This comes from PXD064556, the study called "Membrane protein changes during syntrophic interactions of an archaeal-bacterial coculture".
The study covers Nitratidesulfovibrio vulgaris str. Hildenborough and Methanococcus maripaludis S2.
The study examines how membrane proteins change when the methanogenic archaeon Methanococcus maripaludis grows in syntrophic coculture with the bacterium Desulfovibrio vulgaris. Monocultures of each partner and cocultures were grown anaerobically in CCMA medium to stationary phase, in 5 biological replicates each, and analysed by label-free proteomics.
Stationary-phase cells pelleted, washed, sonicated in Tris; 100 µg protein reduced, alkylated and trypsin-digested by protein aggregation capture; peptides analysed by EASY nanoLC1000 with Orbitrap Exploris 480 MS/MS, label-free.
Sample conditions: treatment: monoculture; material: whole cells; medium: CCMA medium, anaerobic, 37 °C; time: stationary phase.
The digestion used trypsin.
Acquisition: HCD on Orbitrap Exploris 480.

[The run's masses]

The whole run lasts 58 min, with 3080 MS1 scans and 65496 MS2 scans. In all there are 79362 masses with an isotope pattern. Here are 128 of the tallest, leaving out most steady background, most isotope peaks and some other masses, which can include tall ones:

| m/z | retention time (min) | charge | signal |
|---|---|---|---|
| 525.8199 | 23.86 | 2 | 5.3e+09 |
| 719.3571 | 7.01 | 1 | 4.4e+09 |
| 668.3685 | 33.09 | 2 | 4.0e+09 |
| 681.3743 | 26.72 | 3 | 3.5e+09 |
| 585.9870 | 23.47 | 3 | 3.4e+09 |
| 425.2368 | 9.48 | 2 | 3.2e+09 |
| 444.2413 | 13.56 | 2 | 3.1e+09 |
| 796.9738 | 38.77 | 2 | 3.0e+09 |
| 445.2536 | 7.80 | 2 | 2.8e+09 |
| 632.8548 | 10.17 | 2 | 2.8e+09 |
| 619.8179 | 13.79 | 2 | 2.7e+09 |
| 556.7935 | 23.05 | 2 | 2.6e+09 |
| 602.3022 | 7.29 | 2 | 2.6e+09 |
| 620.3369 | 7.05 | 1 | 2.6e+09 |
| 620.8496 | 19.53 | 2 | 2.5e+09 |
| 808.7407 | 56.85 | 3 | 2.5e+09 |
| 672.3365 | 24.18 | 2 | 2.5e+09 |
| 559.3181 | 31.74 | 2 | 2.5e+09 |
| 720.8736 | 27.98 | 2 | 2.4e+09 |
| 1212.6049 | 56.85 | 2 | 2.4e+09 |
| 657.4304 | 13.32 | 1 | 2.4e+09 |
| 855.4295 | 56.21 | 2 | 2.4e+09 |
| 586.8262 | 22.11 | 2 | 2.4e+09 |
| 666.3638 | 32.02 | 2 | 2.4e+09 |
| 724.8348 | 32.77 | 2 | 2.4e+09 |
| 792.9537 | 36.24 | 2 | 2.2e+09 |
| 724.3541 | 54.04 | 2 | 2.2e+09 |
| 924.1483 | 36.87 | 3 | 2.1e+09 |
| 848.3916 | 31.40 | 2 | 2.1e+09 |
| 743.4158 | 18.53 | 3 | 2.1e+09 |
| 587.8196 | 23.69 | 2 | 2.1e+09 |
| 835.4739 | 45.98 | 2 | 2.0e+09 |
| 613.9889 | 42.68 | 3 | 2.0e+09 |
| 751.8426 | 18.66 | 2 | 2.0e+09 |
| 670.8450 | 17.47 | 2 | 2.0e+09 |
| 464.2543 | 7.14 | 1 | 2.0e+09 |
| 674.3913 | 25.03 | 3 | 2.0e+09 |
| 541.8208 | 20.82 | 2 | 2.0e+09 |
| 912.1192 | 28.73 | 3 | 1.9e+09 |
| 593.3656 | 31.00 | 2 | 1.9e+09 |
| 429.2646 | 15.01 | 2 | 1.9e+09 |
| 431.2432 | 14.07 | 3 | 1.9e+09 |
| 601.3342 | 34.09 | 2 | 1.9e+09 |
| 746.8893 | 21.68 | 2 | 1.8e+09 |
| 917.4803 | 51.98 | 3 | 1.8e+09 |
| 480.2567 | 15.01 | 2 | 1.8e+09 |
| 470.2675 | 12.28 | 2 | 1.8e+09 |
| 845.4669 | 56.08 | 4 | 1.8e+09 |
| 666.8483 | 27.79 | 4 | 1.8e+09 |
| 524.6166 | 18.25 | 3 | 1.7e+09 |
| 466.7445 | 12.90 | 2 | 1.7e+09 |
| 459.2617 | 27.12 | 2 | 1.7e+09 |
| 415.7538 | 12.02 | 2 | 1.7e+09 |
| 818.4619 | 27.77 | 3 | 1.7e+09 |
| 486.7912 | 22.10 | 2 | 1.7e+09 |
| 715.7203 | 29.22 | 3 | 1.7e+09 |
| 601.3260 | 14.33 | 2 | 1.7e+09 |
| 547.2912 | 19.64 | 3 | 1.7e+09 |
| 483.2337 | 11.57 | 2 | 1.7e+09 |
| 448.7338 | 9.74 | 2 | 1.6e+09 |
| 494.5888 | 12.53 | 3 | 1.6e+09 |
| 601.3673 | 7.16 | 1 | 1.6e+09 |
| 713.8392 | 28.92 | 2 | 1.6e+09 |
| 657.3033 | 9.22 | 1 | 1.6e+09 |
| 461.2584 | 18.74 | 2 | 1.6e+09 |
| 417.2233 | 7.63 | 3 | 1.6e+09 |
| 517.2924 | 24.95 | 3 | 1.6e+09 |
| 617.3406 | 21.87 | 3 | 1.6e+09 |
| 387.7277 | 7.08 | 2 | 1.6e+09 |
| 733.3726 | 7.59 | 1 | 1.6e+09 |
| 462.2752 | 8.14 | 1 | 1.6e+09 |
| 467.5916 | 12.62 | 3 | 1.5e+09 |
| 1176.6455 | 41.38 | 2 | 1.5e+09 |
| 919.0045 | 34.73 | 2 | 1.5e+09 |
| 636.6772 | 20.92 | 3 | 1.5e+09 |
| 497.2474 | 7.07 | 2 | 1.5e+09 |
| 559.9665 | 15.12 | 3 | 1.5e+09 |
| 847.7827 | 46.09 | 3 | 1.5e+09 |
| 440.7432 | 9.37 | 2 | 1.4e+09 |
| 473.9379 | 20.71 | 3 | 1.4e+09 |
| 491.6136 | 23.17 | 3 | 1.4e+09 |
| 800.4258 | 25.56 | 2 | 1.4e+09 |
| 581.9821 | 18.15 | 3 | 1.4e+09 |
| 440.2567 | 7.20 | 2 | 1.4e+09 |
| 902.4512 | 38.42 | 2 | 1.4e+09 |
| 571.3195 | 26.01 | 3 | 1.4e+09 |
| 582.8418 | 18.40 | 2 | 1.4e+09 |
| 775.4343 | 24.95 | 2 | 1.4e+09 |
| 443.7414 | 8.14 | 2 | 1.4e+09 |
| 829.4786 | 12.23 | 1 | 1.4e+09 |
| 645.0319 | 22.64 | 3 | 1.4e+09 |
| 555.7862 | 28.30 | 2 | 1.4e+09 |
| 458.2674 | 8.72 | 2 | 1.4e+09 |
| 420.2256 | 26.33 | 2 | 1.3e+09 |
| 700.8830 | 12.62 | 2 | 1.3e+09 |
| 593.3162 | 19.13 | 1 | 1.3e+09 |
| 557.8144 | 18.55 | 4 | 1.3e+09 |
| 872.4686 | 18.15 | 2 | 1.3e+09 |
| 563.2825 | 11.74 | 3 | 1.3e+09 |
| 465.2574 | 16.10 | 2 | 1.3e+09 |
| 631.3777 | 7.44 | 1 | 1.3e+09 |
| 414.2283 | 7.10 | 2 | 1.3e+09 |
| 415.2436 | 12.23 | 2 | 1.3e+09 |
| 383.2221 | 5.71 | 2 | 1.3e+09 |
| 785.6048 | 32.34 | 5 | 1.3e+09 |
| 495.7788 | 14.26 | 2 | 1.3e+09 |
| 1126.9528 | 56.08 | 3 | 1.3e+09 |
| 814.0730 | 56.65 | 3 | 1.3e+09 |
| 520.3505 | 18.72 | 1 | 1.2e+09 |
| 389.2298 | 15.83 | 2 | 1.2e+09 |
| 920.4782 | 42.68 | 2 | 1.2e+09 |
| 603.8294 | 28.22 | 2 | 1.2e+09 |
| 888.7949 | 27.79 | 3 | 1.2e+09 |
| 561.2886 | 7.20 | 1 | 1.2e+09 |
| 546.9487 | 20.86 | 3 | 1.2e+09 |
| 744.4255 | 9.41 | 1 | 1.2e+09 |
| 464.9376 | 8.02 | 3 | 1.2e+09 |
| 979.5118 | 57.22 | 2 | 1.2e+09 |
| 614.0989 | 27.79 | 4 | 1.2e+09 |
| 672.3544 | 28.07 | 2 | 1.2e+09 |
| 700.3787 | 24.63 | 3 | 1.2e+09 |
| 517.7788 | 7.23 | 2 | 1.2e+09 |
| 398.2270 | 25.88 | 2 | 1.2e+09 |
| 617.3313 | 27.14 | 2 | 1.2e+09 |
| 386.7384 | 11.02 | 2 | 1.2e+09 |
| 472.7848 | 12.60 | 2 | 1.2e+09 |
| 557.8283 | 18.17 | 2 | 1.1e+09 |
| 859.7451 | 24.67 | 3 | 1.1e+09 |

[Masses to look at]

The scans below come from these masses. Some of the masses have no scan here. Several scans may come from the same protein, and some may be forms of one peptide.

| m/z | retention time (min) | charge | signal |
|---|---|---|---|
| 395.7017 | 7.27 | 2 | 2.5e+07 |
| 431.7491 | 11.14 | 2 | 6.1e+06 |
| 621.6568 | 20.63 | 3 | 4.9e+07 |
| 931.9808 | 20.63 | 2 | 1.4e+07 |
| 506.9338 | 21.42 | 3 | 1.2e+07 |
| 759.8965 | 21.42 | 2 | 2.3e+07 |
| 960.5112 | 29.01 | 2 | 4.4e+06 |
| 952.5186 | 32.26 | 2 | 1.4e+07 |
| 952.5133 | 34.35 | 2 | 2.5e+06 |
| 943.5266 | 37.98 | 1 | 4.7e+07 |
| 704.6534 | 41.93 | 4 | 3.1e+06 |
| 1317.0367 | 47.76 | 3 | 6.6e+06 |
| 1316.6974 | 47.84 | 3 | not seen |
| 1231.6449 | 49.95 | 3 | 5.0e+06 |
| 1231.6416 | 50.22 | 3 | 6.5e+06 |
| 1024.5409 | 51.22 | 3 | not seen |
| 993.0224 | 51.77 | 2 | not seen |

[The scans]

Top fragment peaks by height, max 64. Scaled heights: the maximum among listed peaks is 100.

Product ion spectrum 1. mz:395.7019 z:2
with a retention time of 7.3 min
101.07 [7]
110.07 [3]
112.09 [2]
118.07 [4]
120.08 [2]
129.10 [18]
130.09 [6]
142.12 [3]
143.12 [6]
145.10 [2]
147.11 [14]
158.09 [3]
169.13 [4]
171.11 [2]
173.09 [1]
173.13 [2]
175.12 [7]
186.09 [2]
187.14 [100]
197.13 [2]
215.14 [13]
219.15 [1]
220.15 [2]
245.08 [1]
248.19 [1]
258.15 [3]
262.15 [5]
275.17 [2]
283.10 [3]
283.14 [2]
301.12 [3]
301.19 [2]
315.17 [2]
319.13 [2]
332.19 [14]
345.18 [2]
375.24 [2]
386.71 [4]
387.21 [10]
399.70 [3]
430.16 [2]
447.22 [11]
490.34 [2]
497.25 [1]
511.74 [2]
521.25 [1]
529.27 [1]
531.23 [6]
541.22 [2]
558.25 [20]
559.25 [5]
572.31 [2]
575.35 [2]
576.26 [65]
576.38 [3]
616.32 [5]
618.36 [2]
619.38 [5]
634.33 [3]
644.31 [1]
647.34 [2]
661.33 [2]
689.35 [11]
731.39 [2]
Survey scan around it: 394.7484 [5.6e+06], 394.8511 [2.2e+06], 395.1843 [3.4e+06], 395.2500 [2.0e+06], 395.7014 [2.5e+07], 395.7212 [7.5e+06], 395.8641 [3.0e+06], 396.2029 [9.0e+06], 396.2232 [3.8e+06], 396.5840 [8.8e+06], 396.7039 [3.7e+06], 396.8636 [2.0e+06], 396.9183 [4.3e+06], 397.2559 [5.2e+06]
Fragment ions:
m/z 147.11: y1 +K
m/z 275.17: y2 +Q
m/z 332.19: y3 +G
m/z 447.22: y4 +D
m/z 576.26: y5 +E
m/z 689.35: y6 +I
m/z 345.18: y6 2+
m/z 215.14: b2 +TI
m/z 129.10: y1-H2O
m/z 130.09: y1-NH3
m/z 258.15: y2-NH3
m/z 315.17: y3-NH3
m/z 558.25: y5-H2O
m/z 197.13: b2-H2O
m/z 187.14: a2
m/z 158.09: internal-GQ-CO
m/z 186.09: internal-GQ
m/z 245.08: internal-ED
m/z 301.12: internal-DGQ
m/z 101.07: Q immonium
Putative IDs: {"TIEDGQK": "99%"}

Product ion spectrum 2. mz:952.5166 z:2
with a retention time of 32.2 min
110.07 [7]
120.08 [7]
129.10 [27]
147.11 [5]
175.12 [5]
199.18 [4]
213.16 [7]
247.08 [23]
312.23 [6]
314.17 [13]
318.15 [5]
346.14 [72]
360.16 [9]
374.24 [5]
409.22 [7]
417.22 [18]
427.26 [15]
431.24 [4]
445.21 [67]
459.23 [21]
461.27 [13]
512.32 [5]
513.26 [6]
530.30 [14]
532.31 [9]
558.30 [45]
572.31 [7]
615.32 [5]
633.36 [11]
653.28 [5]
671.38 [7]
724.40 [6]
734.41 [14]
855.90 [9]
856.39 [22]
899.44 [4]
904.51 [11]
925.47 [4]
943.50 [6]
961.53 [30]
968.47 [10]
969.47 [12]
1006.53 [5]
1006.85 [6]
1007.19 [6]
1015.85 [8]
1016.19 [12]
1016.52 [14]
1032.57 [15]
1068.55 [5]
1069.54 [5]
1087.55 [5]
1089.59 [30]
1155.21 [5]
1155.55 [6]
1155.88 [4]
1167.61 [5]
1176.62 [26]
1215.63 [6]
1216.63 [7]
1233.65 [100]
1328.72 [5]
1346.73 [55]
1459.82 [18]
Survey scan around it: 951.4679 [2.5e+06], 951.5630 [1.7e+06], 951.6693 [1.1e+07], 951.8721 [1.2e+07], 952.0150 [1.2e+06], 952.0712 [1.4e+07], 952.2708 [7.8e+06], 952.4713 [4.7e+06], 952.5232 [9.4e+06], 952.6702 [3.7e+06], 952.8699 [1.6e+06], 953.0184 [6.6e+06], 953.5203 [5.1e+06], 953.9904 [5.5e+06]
Fragment ions:
m/z 147.11: y1 +K
m/z 374.24: y3 +NI
m/z 461.27: y4 +S
m/z 532.31: y5 +A
m/z 633.36: y6 +T
m/z 734.41: y7 +T
m/z 904.51: y9 +GL
m/z 961.53: y10 +G
m/z 1032.57: y11 +A
m/z 1089.59: y12 +G
m/z 1176.62: y13 +S
m/z 1233.65: y14 +G
m/z 1346.73: y15 +I
m/z 1459.82: y16 +I
m/z 247.08: b2 +MD
m/z 346.14: b3 +V
m/z 445.21: b4 +V
m/z 558.30: b5 +I
m/z 671.38: b6 +I
m/z 943.50: b10
m/z 129.10: y1-H2O
m/z 1215.63: y14-H2O
m/z 1216.63: y14-NH3
m/z 1328.72: y15-H2O
m/z 318.15: a3
m/z 417.22: a4
m/z 530.30: a5
m/z 213.16: internal-VI
m/z 312.23: internal-VVI
m/z 314.17: internal-DVV
m/z 427.26: internal-DVVI
Putative IDs: {"MDVVIIGSGAGGLTTASNIK": "99%"}

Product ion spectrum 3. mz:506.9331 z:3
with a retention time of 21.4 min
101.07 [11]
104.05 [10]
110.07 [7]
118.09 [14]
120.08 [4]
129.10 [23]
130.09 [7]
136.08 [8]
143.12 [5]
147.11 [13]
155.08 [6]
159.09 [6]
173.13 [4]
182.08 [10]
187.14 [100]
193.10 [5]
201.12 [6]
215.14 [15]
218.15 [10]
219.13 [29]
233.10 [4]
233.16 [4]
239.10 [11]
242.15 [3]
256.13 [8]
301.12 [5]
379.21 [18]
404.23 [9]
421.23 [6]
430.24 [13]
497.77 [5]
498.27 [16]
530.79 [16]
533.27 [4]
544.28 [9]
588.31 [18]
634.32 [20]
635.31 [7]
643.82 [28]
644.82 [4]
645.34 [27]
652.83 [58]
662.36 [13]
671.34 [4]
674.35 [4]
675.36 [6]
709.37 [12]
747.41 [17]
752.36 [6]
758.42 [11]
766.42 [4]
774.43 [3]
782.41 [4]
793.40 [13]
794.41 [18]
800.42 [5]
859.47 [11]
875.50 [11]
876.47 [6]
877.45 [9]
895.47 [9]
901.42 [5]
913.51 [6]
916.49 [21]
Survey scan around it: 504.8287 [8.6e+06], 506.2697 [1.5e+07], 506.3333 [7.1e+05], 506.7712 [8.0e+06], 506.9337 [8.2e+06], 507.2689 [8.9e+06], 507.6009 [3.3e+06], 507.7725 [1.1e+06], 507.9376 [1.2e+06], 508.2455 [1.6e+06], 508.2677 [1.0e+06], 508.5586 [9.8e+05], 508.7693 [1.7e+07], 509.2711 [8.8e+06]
Relative to scan 1, the neutral mass is about 728.39 Da heavier. The peaks in common include that scan's b2 and y1. Moved by the same mass, divided by the ion's charge: that scan's y6 2+ to 709.37 (y12 2+ here).
Fragment ions:
m/z 147.11: y1 +K
m/z 218.15: y2 +A
m/z 404.23: y3 +W
m/z 533.27: y4 +E
m/z 634.32: y5 +T
m/z 747.41: y6 +I
m/z 875.50: y7 +K
m/z 530.79: y9 2+ +GQ
m/z 588.31: y10 2+ +D
m/z 652.83: y11 2+ +E
m/z 709.37: y12 2+ +I
m/z 215.14: b2 +TI
m/z 129.10: y1-H2O
m/z 130.09: y1-NH3
m/z 201.12: y2-NH3
m/z 643.82: y11-H2O 2+
m/z 187.14: a2
m/z 301.12: internal-DGQ
m/z 101.07: Q immonium
m/z 159.09: W immonium
Putative IDs: {"TIEDGQKITEWAK": "99%"}

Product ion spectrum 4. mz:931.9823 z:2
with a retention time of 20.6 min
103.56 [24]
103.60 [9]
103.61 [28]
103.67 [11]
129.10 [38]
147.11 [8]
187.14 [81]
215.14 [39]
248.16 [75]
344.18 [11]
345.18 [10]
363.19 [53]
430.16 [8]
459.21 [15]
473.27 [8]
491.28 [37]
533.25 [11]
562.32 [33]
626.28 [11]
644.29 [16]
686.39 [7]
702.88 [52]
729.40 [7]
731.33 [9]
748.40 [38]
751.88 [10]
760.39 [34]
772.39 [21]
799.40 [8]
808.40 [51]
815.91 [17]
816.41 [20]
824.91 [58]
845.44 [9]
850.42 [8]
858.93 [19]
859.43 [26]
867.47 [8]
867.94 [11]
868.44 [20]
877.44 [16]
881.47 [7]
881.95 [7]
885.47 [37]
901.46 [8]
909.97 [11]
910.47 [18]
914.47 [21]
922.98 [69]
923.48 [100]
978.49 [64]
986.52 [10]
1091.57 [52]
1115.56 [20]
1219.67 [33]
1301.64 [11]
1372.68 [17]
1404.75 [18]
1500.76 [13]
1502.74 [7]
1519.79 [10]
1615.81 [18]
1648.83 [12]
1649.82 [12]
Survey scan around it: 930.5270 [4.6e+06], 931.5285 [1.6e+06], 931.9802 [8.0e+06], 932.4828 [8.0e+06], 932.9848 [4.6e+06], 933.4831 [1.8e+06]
Against scan 3, this peptide measures about 344.17 Da heavier. Shared peaks include that scan's b2 and y1. Moved by the same mass: that scan's y2 to 562.32 (y5 here), y3 to 748.40 (y6 here), y4 to 877.44 (y7 here), y5 to 978.49 (y8 here), y6 to 1091.57 (y9 here).
Fragment ions:
m/z 147.11: y1 +K
m/z 248.16: y2 +T
m/z 363.19: y3 +D
m/z 491.28: y4 +K
m/z 562.32: y5 +A
m/z 748.40: y6 +W
m/z 877.44: y7 +E
m/z 978.49: y8 +T
m/z 1091.57: y9 +I
m/z 1219.67: y10 +K
m/z 1404.75: y12 +GQ
m/z 702.88: y12 2+
m/z 1519.79: y13 +D
m/z 760.39: y13 2+
m/z 1648.83: y14 +E
m/z 824.91: y14 2+
m/z 215.14: b2 +TI
m/z 344.18: b3 +E
m/z 459.21: b4 +D
m/z 644.29: b6 +GQ
m/z 772.39: b7 +K
m/z 885.47: b8 +I
m/z 986.52: b9 +T
m/z 1115.56: b10 +E
m/z 1301.64: b11 +W
m/z 1372.68: b12 +A
m/z 1500.76: b13 +K
m/z 1615.81: b14 +D
m/z 808.40: b14 2+
m/z 858.93: b15 2+ +T
m/z 129.10: y1-H2O
m/z 345.18: y3-H2O
m/z 473.27: y4-H2O
m/z 859.43: y7-H2O
m/z 751.88: y13-NH3 2+
m/z 815.91: y14-H2O 2+
m/z 816.41: y14-NH3 2+
m/z 626.28: b6-H2O
m/z 868.44: b8-NH3
m/z 799.40: b14-H2O 2+
m/z 187.14: a2
m/z 922.98: precursor-H2O 2+
m/z 923.48: precursor-NH3 2+
m/z 430.16: internal-EDGQ
Putative IDs: {"TIEDGQKITEWAKDTK": "99%"}

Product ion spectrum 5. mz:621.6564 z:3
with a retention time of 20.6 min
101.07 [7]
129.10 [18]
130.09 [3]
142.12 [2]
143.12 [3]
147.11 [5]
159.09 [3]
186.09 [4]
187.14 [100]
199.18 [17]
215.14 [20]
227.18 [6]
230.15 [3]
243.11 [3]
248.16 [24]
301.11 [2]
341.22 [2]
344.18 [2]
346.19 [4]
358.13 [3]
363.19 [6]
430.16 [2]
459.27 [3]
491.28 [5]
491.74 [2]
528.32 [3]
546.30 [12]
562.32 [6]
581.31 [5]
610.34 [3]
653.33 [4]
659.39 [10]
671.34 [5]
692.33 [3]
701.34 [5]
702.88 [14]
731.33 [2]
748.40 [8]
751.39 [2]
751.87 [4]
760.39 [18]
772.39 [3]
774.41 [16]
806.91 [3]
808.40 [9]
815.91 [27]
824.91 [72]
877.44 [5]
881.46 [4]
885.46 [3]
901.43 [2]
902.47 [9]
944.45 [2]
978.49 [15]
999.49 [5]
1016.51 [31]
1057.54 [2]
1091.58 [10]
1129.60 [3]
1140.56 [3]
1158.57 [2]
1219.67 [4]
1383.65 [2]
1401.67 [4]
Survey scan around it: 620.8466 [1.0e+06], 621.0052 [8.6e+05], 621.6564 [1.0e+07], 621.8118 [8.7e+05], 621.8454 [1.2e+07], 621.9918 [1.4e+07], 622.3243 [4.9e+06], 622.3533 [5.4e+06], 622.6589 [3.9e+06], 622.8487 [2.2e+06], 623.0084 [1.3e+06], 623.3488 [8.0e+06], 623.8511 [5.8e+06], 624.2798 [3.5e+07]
Same neutral mass as scan 4, in a different charge state and at about the same time. Shared peaks include scan 4's y6, y7, y8, y9, y10, y12 2+, y13 2+ and y14 2+.
Fragment ions:
m/z 147.11: y1 +K
m/z 248.16: y2 +T
m/z 363.19: y3 +D
m/z 491.28: y4 +K
m/z 562.32: y5 +A
m/z 748.40: y6 +W
m/z 877.44: y7 +E
m/z 978.49: y8 +T
m/z 1091.58: y9 +I
m/z 1219.67: y10 +K
m/z 610.34: y10 2+
m/z 702.88: y12 2+ +GQ
m/z 760.39: y13 2+ +D
m/z 824.91: y14 2+ +E
m/z 881.46: y15 2+ +I
m/z 215.14: b2 +TI
m/z 344.18: b3 +E
m/z 772.39: b7
m/z 808.40: b14 2+
m/z 129.10: y1-H2O
m/z 130.09: y1-NH3
m/z 230.15: y2-H2O
m/z 751.39: y13-H2O 2+
m/z 815.91: y14-H2O 2+
m/z 187.14: a2
m/z 186.09: internal-GQ
m/z 301.11: internal-DGQ
m/z 430.16: internal-EDGQ
m/z 101.07: Q immonium
m/z 159.09: W immonium
Putative IDs: {"TIEDGQKITEWAKDTK": "99%"}
Looks chimeric with: IINQDLSINGR, charge 2, m/z 621.84; its peaks: b2 227.18, b3 341.22, y3 346.19, y5 546.30, y6 659.39, y7 774.41, y8 902.47, y9 1016.51, y10 1129.60

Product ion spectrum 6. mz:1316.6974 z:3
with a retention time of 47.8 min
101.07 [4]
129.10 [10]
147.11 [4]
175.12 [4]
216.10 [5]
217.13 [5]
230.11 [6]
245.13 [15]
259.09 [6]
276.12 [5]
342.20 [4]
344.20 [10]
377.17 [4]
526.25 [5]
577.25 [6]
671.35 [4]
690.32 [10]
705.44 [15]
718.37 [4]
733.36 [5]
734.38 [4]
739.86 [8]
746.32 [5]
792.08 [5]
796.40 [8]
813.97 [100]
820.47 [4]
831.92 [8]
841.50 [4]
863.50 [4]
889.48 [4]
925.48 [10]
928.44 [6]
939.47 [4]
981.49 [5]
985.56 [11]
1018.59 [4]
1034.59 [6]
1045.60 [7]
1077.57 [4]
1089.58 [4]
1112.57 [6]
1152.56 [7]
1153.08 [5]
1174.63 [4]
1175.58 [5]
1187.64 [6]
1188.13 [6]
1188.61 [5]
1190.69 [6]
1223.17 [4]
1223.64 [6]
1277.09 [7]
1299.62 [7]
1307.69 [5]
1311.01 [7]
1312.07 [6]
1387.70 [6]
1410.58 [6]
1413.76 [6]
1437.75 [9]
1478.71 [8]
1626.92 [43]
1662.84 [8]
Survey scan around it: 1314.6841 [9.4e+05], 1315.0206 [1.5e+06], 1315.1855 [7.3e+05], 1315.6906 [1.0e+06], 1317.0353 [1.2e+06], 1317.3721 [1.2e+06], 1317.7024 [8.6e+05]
Fragment ions:
m/z 175.12: y1 +R
m/z 705.44: y6
m/z 820.47: y7 +D
m/z 1034.59: y9 +TL
m/z 1190.69: y11 +GV
m/z 1626.92: y15
m/z 813.97: y15 2+
m/z 863.50: y16 2+ +V
m/z 985.56: y18 2+ +PF
m/z 746.32: b7
m/z 690.32: b12 2+
m/z 1478.71: b13 +V
m/z 739.86: b13 2+
m/z 796.40: b14 2+ +L
m/z 1662.84: b15 +A
m/z 831.92: b15 2+
m/z 939.47: b18 2+ +TGG
m/z 1152.56: b22-H2O 2+
m/z 1153.08: b22-NH3 2+
m/z 1311.01: precursor-NH3 3+
m/z 216.10: internal-TGG
m/z 217.13: internal-PF-CO
m/z 230.11: internal-ATG
m/z 245.13: internal-PF
m/z 344.20: internal-PFV
Putative IDs: {"DGTETELKYDNLVLATGGTPFVPPIEGVTLDGVFKVR": "45%", "DGTETEIKYDNLVLATGGTPFVPPIEGVTLDGVFKVR": "45%"}
Leucine and isoleucine cannot be told apart here.
Looks chimeric with: VEIFKSEVIEFGKAAEAPVEEAAAEEVVEEAAAETQE, charge 3, m/z 1316.99; its peaks: y2 276.12, b3 342.20, y3 377.17, y5 577.25, b9 1045.60

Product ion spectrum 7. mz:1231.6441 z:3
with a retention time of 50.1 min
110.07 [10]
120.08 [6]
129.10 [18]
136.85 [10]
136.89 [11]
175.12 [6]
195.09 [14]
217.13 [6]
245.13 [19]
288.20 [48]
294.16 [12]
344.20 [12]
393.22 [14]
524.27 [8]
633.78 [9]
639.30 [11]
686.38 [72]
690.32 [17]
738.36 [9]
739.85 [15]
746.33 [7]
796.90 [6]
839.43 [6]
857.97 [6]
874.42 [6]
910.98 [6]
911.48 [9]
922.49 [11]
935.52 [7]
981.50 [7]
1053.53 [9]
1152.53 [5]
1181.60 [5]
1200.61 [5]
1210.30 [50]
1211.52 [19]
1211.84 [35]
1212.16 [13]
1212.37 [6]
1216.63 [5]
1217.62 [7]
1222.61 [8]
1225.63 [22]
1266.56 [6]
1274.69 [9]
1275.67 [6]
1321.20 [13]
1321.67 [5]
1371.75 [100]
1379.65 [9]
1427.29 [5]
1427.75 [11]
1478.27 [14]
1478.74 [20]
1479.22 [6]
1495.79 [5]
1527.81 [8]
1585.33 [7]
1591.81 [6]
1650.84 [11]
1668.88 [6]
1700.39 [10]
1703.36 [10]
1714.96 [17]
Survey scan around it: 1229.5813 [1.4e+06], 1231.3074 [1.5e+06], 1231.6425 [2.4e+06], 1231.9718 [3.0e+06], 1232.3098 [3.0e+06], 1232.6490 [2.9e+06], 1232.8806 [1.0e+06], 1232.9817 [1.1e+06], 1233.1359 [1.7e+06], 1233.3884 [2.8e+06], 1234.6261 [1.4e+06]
Fragment ions:
m/z 935.52: y9
m/z 1274.69: y12 +PIE
m/z 1371.75: y13 +P
m/z 686.38: y13 2+
m/z 1714.96: y16 +PFV
m/z 857.97: y16 2+
m/z 746.33: b7
m/z 874.42: b8 +K
m/z 1152.53: b10 +YD
m/z 1266.56: b11 +N
m/z 633.78: b11 2+
m/z 1379.65: b12 +L
m/z 690.32: b12 2+
m/z 739.85: b13 2+ +V
m/z 1591.81: b14 +L
m/z 1650.84: b32 2+
m/z 1700.39: b33 2+ +V
m/z 129.10: y1-H2O
m/z 524.27: y10-NH3 2+
m/z 1225.63: precursor-H2O 3+
m/z 344.20: internal-PFV
m/z 120.08: F immonium
Putative IDs: {"DGTETELKYDNLVLATGGTPFVPPIEGVTLDGVFK": "45%", "DGTETEIKYDNLVLATGGTPFVPPIEGVTLDGVFK": "45%"}
Leucine and isoleucine cannot be told apart here.

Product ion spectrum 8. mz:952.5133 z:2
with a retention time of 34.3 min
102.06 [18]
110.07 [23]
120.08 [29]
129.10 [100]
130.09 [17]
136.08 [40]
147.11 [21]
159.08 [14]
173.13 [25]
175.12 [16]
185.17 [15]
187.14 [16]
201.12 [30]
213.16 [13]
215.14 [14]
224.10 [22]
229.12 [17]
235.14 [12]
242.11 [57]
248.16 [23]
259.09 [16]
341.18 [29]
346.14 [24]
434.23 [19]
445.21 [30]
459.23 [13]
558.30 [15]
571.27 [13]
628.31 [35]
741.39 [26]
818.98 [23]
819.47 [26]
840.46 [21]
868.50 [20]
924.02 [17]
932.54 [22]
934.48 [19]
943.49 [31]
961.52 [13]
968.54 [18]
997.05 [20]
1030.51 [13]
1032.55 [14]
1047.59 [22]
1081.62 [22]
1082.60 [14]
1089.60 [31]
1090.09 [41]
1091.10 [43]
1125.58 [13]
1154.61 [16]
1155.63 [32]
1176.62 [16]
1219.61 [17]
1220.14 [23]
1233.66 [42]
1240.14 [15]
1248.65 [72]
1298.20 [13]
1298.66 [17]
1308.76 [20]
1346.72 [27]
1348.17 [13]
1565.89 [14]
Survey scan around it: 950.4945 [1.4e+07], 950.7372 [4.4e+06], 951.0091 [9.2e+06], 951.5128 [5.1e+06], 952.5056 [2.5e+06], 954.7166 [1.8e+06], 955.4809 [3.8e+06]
Same precursor as scan 2, but 2 min later. Shared peaks include scan 2's b5, b10, y1, y10, y12, y13, y14 and y15.
Fragment ions:
m/z 147.11: y1 +K
m/z 961.52: y10
m/z 1032.55: y11 +A
m/z 1089.60: y12 +G
m/z 1176.62: y13 +S
m/z 1233.66: y14 +G
m/z 1346.72: y15 +I
m/z 346.14: b3 +MDV
m/z 445.21: b4 +V
m/z 558.30: b5 +I
m/z 943.49: b10
m/z 129.10: y1-H2O
m/z 130.09: y1-NH3
Putative IDs: {"MDVVIIGSGAGGLTTASNIK": "90%"}

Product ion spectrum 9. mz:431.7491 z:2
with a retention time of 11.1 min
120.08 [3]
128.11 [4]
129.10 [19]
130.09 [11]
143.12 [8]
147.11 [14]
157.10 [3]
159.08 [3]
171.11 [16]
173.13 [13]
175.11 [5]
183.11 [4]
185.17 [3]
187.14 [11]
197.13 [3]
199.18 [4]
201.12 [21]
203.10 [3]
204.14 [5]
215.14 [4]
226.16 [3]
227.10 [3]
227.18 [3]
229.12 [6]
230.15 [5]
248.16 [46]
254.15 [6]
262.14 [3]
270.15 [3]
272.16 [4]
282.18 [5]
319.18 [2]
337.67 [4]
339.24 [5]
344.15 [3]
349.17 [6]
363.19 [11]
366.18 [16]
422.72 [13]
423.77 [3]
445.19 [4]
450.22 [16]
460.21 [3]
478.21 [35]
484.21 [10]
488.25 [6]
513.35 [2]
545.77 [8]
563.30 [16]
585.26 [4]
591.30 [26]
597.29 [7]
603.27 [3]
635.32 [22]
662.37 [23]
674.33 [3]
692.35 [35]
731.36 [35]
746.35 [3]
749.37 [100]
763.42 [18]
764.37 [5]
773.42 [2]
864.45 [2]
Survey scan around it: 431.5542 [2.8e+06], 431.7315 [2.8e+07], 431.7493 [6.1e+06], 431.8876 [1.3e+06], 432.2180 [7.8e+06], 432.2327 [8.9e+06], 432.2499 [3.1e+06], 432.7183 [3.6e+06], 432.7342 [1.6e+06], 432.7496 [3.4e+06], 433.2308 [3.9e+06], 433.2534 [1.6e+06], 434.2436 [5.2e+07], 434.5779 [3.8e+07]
Fragment ions:
m/z 147.11: y1 +K
m/z 262.14: y2 +D
m/z 349.17: y3 +S
m/z 450.22: y4 +T
m/z 563.30: y5 +I
m/z 662.37: y6 +V
m/z 763.42: y7 +T
m/z 201.12: b2 +VT
m/z 129.10: y1-H2O
m/z 130.09: y1-NH3
m/z 183.11: b2-H2O
m/z 282.18: b3-H2O
m/z 173.13: a2
Putative IDs: {"VTVITSDK": "99%"}

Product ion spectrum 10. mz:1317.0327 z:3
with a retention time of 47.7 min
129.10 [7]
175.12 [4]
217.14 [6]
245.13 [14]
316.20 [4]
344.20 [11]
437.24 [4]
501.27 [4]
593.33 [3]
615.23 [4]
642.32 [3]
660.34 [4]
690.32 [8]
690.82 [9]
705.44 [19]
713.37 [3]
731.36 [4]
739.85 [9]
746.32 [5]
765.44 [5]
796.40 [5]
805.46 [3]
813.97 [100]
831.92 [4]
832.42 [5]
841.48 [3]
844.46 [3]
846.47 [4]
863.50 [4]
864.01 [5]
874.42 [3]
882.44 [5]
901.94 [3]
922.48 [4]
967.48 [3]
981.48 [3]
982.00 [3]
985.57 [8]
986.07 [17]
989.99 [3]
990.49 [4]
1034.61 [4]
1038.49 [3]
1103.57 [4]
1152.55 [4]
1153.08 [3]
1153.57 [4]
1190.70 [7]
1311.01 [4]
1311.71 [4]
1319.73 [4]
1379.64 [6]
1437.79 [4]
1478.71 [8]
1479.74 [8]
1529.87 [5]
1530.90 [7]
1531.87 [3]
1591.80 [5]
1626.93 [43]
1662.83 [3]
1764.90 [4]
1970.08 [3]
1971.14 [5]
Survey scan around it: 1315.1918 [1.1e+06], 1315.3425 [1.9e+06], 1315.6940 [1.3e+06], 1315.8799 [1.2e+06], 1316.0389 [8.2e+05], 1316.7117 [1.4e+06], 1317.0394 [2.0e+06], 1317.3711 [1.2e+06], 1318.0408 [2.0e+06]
Fragment ions:
m/z 175.12: y1 +R
m/z 705.44: y6
m/z 1034.61: y9 +TLD
m/z 1190.70: y11 +GV
m/z 1319.73: y12 +E
m/z 1529.87: y14 +PI
m/z 765.44: y14 2+
m/z 1626.93: y15 +P
m/z 813.97: y15 2+
m/z 863.50: y16 2+ +V
m/z 985.57: y18 2+ +PF
m/z 746.32: b7
m/z 874.42: b8 +K
m/z 1379.64: b12
m/z 690.32: b12 2+
m/z 1478.71: b13 +V
m/z 739.85: b13 2+
m/z 1591.80: b14 +L
m/z 796.40: b14 2+
m/z 1662.83: b15 +A
m/z 831.92: b15 2+
m/z 882.44: b16 2+ +T
m/z 989.99: b19 2+ +GGT
m/z 316.20: y5-NH3 2+
m/z 805.46: y15-NH3 2+
m/z 615.23: b6-H2O
m/z 901.94: b17-H2O 2+
m/z 981.48: b19-NH3 2+
m/z 1153.08: b22-NH3 2+
m/z 1764.90: b34-H2O 2+
m/z 1311.01: precursor-NH3 3+
m/z 217.14: internal-PF-CO
m/z 245.13: internal-PF
m/z 344.20: internal-PFV
m/z 437.24: internal-PPIE
m/z 593.33: internal-PPIEGV
m/z 690.82: b12 2+ 13C
m/z 832.42: b15 2+ 13C
m/z 864.01: y16 2+ 13C
m/z 986.07: y18 2+ 13C
Putative IDs: {"DGTETELKYDNLVLATGGTPFVPPIEGVTLDGVFKVR with an M+1 precursor": "45%", "DGTETEIKYDNLVLATGGTPFVPPIEGVTLDGVFKVR with an M+1 precursor": "45%"}
Leucine and isoleucine cannot be told apart here.

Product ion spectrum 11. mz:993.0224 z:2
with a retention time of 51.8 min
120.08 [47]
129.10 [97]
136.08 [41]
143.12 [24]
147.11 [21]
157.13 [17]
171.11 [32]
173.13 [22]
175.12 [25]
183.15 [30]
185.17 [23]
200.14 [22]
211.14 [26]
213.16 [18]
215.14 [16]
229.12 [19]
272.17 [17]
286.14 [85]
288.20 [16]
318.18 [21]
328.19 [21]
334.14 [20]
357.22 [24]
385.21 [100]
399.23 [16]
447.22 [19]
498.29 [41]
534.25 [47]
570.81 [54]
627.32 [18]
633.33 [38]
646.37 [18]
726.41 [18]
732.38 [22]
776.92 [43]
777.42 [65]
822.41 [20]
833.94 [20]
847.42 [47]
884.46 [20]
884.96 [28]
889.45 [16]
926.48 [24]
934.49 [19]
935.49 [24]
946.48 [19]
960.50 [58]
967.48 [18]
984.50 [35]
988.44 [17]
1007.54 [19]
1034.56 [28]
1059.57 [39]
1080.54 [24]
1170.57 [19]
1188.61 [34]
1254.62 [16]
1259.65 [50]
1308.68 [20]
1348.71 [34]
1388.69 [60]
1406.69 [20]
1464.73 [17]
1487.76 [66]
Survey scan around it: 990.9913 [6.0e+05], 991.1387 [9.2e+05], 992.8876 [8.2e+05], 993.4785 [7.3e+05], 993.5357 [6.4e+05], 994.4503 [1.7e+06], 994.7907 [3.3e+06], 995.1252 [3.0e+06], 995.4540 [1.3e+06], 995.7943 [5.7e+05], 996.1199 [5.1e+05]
Fragment ions:
m/z 147.11: y1 +K
m/z 447.22: y4 +GEN
m/z 534.25: y5 +S
m/z 633.33: y6 +V
m/z 732.38: y7 +V
m/z 847.42: y8 +D
m/z 960.50: y9 +L
m/z 1059.57: y10 +V
m/z 1188.61: y11 +E
m/z 1259.65: y12 +A
m/z 1388.69: y13 +E
m/z 1487.76: y14 +V
m/z 171.11: b2 +GI
m/z 286.14: b3 +D
m/z 385.21: b4 +V
m/z 498.29: b5 +I
m/z 726.41: b7 +VE
m/z 926.48: b9 +AE
m/z 129.10: y1-H2O
m/z 1007.54: b10-H2O
m/z 143.12: a2
m/z 357.22: a4
m/z 984.50: precursor-NH3 2+
m/z 185.17: internal-VI-CO
m/z 213.16: internal-VI
m/z 229.12: internal-ID
m/z 328.19: internal-IDV
Putative IDs: {"GIDVIVEAEVLDVVSGENK": "90%"}

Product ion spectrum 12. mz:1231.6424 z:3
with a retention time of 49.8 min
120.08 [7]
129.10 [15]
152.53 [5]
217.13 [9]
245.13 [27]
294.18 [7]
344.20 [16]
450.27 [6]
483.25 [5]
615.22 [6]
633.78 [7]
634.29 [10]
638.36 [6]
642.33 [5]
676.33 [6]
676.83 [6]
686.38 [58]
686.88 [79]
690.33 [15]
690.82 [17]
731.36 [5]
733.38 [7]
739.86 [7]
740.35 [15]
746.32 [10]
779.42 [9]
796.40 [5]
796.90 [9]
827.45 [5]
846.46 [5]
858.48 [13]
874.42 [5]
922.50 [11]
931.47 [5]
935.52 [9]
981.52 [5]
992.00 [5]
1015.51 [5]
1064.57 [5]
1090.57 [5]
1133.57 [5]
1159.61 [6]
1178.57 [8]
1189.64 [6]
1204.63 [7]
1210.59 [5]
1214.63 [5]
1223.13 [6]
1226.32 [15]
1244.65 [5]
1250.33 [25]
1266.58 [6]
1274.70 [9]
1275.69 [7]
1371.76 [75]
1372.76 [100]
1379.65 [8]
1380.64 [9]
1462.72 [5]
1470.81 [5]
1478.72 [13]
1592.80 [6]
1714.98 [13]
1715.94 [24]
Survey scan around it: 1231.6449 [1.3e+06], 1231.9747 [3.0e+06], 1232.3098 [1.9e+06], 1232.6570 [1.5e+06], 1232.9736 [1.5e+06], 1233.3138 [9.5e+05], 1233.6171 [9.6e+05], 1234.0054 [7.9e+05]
Fragment ions:
m/z 294.18: y2 +FK
m/z 450.27: y4 +GV
m/z 779.42: y7 +TLD
m/z 935.52: y9 +GV
m/z 1064.57: y10 +E
m/z 1274.70: y12 +PI
m/z 1371.76: y13 +P
m/z 686.38: y13 2+
m/z 1470.81: y14 +V
m/z 1714.98: y16 +PF
m/z 746.32: b7
m/z 874.42: b8 +K
m/z 633.78: b11 2+ +YDN
m/z 1379.65: b12 +L
m/z 690.33: b12 2+
m/z 1478.72: b13 +V
m/z 739.86: b13 2+
m/z 796.40: b14 2+ +L
m/z 129.10: y1-H2O
m/z 615.22: b6-H2O
m/z 344.20: internal-PFV
m/z 120.08: F immonium
m/z 686.88: y13 2+ 13C
m/z 796.90: b14 2+ 13C
m/z 1372.76: y13 13C
Putative IDs: {"DGTETELKYDNLVLATGGTPFVPPIEGVTLDGVFK": "45%", "DGTETEIKYDNLVLATGGTPFVPPIEGVTLDGVFK": "45%"}
Leucine and isoleucine cannot be told apart here.

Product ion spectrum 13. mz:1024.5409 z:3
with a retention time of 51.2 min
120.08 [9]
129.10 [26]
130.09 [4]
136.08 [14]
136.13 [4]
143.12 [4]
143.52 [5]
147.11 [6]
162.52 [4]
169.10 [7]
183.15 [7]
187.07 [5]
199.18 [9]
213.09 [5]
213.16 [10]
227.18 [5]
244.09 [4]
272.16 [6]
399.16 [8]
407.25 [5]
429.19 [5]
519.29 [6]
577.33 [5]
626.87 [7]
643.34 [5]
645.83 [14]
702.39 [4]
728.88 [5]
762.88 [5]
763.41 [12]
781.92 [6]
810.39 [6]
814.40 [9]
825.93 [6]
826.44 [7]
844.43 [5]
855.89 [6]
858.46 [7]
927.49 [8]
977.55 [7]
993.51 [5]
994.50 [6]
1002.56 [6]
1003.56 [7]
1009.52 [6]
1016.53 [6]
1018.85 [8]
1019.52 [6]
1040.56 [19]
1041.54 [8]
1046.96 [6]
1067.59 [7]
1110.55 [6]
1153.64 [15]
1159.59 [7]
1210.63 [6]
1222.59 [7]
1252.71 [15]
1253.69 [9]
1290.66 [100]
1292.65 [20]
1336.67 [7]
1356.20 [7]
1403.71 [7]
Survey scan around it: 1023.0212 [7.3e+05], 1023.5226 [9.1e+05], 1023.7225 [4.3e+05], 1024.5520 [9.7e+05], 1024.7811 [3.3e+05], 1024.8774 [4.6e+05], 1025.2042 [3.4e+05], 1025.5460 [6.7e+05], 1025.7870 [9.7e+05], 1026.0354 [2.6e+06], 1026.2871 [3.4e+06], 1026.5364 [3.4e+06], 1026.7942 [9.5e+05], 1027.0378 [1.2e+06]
Fragment ions:
m/z 519.29: y5
m/z 763.41: y7 +IM
m/z 993.51: y9 +MV
m/z 1290.66: y12 +PAE
m/z 645.83: y12 2+
m/z 1016.53: y19 2+
m/z 227.18: b2 +II
m/z 1040.56: b10
m/z 1153.64: b11 +L
m/z 577.33: b11 2+
m/z 1252.71: b12 +V
m/z 626.87: b12 2+
m/z 825.93: b16-H2O 2+
m/z 826.44: b16-NH3 2+
m/z 199.18: a2
m/z 1018.85: precursor-NH3 3+
m/z 169.10: internal-PA
m/z 187.07: internal-GE
m/z 213.16: internal-VL
m/z 143.12: K(ac) immonium
m/z 994.50: y9 13C
Putative IDs: {"IIGDGK[Acetyl]VESVLVGEETIPAEMVIMSTGVR": "85%", "something else": "15%"}

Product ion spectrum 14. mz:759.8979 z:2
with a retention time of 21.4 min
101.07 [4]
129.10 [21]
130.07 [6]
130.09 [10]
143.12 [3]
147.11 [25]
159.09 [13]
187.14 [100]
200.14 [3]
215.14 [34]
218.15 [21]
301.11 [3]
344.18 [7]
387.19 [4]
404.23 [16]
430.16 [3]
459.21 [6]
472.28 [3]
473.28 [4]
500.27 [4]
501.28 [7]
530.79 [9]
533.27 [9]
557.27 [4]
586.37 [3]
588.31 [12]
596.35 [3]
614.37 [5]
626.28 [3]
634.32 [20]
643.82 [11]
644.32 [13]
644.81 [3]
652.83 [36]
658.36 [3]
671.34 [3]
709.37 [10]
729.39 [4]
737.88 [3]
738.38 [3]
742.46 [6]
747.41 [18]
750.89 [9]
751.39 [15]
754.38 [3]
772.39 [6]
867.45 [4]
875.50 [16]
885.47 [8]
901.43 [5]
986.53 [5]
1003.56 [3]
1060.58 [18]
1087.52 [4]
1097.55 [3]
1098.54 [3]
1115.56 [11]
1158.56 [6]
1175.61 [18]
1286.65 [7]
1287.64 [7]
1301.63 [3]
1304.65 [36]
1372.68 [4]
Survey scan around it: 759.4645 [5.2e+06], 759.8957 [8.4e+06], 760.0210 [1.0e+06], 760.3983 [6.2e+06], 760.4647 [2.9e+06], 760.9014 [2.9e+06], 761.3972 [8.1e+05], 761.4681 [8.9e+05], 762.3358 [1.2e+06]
Same neutral mass as scan 3, in a different charge state and at about the same time. Recurring here: scan 3's y4, y5, y6, y7, y9 2+, y10 2+, y11 2+ and y12 2+.
Fragment ions:
m/z 147.11: y1 +K
m/z 218.15: y2 +A
m/z 404.23: y3 +W
m/z 533.27: y4 +E
m/z 634.32: y5 +T
m/z 747.41: y6 +I
m/z 875.50: y7 +K
m/z 1003.56: y8 +Q
m/z 1060.58: y9 +G
m/z 530.79: y9 2+
m/z 1175.61: y10 +D
m/z 588.31: y10 2+
m/z 1304.65: y11 +E
m/z 652.83: y11 2+
m/z 709.37: y12 2+ +I
m/z 215.14: b2 +TI
m/z 344.18: b3 +E
m/z 459.21: b4 +D
m/z 772.39: b7 +GQK
m/z 885.47: b8 +I
m/z 1115.56: b10 +TE
m/z 1301.63: b11 +W
m/z 1372.68: b12 +A
m/z 129.10: y1-H2O
m/z 130.09: y1-NH3
m/z 200.14: y2-H2O
m/z 729.39: y6-H2O
m/z 1286.65: y11-H2O
m/z 643.82: y11-H2O 2+
m/z 644.32: y11-NH3 2+
m/z 626.28: b6-H2O
m/z 754.38: b7-H2O
m/z 867.45: b8-H2O
m/z 1097.55: b10-H2O
m/z 1098.54: b10-NH3
m/z 187.14: a2
m/z 750.89: precursor-H2O 2+
m/z 751.39: precursor-NH3 2+
m/z 301.11: internal-DGQ
m/z 430.16: internal-EDGQ
m/z 472.28: internal-KITE
m/z 101.07: Q immonium
m/z 159.09: W immonium
Putative IDs: {"TIEDGQKITEWAK": "99%"}

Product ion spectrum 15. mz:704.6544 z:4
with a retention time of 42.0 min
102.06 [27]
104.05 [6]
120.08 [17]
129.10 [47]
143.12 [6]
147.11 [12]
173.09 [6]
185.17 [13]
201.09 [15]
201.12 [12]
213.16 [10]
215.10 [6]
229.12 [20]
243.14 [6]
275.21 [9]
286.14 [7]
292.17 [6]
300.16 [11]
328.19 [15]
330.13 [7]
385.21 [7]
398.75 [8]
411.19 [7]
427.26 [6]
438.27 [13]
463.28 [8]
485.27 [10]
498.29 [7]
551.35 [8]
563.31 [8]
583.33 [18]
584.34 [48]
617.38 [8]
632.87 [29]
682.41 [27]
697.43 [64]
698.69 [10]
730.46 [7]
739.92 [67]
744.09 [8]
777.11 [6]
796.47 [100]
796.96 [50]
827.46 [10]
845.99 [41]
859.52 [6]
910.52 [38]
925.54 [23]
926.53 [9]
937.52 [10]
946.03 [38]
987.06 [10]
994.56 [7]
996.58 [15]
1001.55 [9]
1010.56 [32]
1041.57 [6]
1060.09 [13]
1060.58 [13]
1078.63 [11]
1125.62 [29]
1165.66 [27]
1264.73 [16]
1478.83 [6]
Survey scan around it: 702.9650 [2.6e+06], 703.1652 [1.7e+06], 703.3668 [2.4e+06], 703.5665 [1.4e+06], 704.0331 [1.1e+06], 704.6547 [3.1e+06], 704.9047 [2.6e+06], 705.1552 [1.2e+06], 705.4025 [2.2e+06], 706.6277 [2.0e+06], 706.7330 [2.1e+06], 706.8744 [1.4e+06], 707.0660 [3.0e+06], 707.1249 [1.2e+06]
Fragment ions:
m/z 147.11: y1 +K
m/z 275.21: y2 +K
m/z 438.27: y3 +Y
m/z 551.35: y4 +I
m/z 1078.63: y9
m/z 1165.66: y10 +S
m/z 583.33: y10 2+
m/z 1264.73: y11 +V
m/z 632.87: y11 2+
m/z 682.41: y12 2+ +V
m/z 1478.83: y13 +D
m/z 739.92: y13 2+
m/z 845.99: y15 2+ +VL
m/z 910.52: y16 2+ +E
m/z 946.03: y17 2+ +A
m/z 1010.56: y18 2+ +E
m/z 1060.09: y19 2+ +V
m/z 485.27: b5
m/z 584.34: b6 +V
m/z 697.43: b7 +I
m/z 398.75: b8 2+ +V
m/z 925.54: b9 +E
m/z 463.28: b9 2+
m/z 996.58: b10 +A
m/z 1125.62: b11 +E
m/z 563.31: b11 2+
m/z 129.10: y1-H2O
m/z 937.52: y17-NH3 2+
m/z 1001.55: y18-H2O 2+
m/z 120.08: b3-H2O 2+
m/z 173.09: internal-EA-CO
m/z 185.17: internal-VI-CO
m/z 201.09: internal-EA
m/z 201.12: internal-ID-CO
m/z 213.16: internal-VI
m/z 215.10: internal-DV
m/z 229.12: internal-ID
m/z 286.14: internal-GID
m/z 292.17: internal-YK
m/z 300.16: internal-VEA
m/z 328.19: internal-IDV
m/z 330.13: internal-EAE
m/z 385.21: internal-GIDV
m/z 427.26: internal-DVIV
m/z 102.06: E immonium
Putative IDs: {"AKGIDVIVEAEVLDVVSGENKVIYKK": "99%"}

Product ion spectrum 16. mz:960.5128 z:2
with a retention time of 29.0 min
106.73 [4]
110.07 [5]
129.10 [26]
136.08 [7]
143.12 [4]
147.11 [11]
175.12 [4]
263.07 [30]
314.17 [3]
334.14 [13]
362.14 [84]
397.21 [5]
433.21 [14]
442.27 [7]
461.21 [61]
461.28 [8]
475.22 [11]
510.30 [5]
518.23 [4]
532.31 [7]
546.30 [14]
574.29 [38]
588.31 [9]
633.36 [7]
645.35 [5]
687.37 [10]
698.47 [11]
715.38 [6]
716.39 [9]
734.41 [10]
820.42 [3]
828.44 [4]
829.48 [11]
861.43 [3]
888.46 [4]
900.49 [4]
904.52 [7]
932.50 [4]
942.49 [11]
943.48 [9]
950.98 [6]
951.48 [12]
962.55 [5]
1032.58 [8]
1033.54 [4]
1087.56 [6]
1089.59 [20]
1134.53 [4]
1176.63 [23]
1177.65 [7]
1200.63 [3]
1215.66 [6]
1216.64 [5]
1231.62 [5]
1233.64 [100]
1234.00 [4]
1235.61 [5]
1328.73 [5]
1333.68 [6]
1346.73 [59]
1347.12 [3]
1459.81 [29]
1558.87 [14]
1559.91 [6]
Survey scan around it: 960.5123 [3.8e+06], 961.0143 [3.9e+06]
Against scan 2, this peptide measures about 15.99 Da heavier. Shared peaks include scan 2's y7, y9, y11, y12, y13, y14, y15 and y16. Shifted by that mass: scan 2's b2 to 263.07, b3 to 362.14, b4 to 461.21, b5 to 574.29, b6 to 687.37.
Fragment ions:
m/z 147.11: y1 +K
m/z 461.28: y4 +SNI
m/z 532.31: y5 +A
m/z 633.36: y6 +T
m/z 734.41: y7 +T
m/z 904.52: y9 +GL
m/z 1032.58: y11 +AG
m/z 1089.59: y12 +G
m/z 1176.63: y13 +S
m/z 1233.64: y14 +G
m/z 1346.73: y15 +I
m/z 1459.81: y16 +I
m/z 1558.87: y17 +V
m/z 829.48: y18 2+ +V
m/z 263.07: b2 +M[Oxidation]D
m/z 362.14: b3 +V
m/z 461.21: b4 +V
m/z 574.29: b5 +I
m/z 687.37: b6 +I
m/z 888.46: b9 +GSG
m/z 129.10: y1-H2O
m/z 716.39: y7-H2O
m/z 1216.64: y14-NH3
m/z 1328.73: y15-H2O
m/z 397.21: b4-CH4SO
m/z 334.14: a3
m/z 433.21: a4
m/z 546.30: a5
m/z 314.17: internal-DVV
Putative IDs: {"M[Oxidation]DVVIIGSGAGGLTTASNIK": "99%"}

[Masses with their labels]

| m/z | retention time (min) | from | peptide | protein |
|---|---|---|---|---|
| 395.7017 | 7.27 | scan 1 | TIEDGQK | NAD(P)H: rubredoxin oxidoreductase (NPOR) (Q6LXT8) |
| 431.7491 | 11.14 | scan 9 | VTVITSDK | NAD(P)H: rubredoxin oxidoreductase (NPOR) (Q6LXT8) |
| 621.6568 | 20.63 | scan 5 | TIEDGQKITEWAKDTK | NAD(P)H: rubredoxin oxidoreductase (NPOR) (Q6LXT8) |
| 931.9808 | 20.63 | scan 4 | TIEDGQKITEWAKDTK | NAD(P)H: rubredoxin oxidoreductase (NPOR) (Q6LXT8) |
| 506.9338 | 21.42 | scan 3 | TIEDGQKITEWAK | NAD(P)H: rubredoxin oxidoreductase (NPOR) (Q6LXT8) |
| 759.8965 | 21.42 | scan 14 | TIEDGQKITEWAK | NAD(P)H: rubredoxin oxidoreductase (NPOR) (Q6LXT8) |
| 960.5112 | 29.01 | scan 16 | M[Oxidation]DVVIIGSGAGGLTTASNIK | NAD(P)H: rubredoxin oxidoreductase (NPOR) (Q6LXT8) |
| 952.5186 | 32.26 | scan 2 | MDVVIIGSGAGGLTTASNIK | NAD(P)H: rubredoxin oxidoreductase (NPOR) (Q6LXT8) |
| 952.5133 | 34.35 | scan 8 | MDVVIIGSGAGGLTTASNIK | NAD(P)H: rubredoxin oxidoreductase (NPOR) (Q6LXT8) |
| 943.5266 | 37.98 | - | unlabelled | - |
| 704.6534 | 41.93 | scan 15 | AKGIDVIVEAEVLDVVSGENKVIYKK | NAD(P)H: rubredoxin oxidoreductase (NPOR) (Q6LXT8) |
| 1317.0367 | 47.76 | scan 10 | DGTETELKYDNLVLATGGTPFVPPIEGVTLDGVFKVR with an M+1 precursor (I or L uncertain) | NAD(P)H: rubredoxin oxidoreductase (NPOR) (Q6LXT8) |
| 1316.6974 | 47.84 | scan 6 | DGTETELKYDNLVLATGGTPFVPPIEGVTLDGVFKVR (I or L uncertain) | NAD(P)H: rubredoxin oxidoreductase (NPOR) (Q6LXT8) |
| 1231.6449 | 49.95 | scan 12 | DGTETELKYDNLVLATGGTPFVPPIEGVTLDGVFK (I or L uncertain) | NAD(P)H: rubredoxin oxidoreductase (NPOR) (Q6LXT8) |
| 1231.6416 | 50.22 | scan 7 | DGTETELKYDNLVLATGGTPFVPPIEGVTLDGVFK (I or L uncertain) | NAD(P)H: rubredoxin oxidoreductase (NPOR) (Q6LXT8) |
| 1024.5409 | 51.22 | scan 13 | IIGDGK[Acetyl]VESVLVGEETIPAEMVIMSTGVR | a variant or close relative of NAD(P)H: rubredoxin oxidoreductase (NPOR) (Q6LXT8) |
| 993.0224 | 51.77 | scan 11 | GIDVIVEAEVLDVVSGENK | NAD(P)H: rubredoxin oxidoreductase (NPOR) (Q6LXT8) |

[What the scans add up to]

- Scans 1, 2, 3, 4, 5, 6, 7, 8, 9, 10, 11, 12, 13, 14, 15 and 16: 10 peptides of NAD(P)H: rubredoxin oxidoreductase (NPOR) (MMP1259, Q6LXT8) or of its close relatives.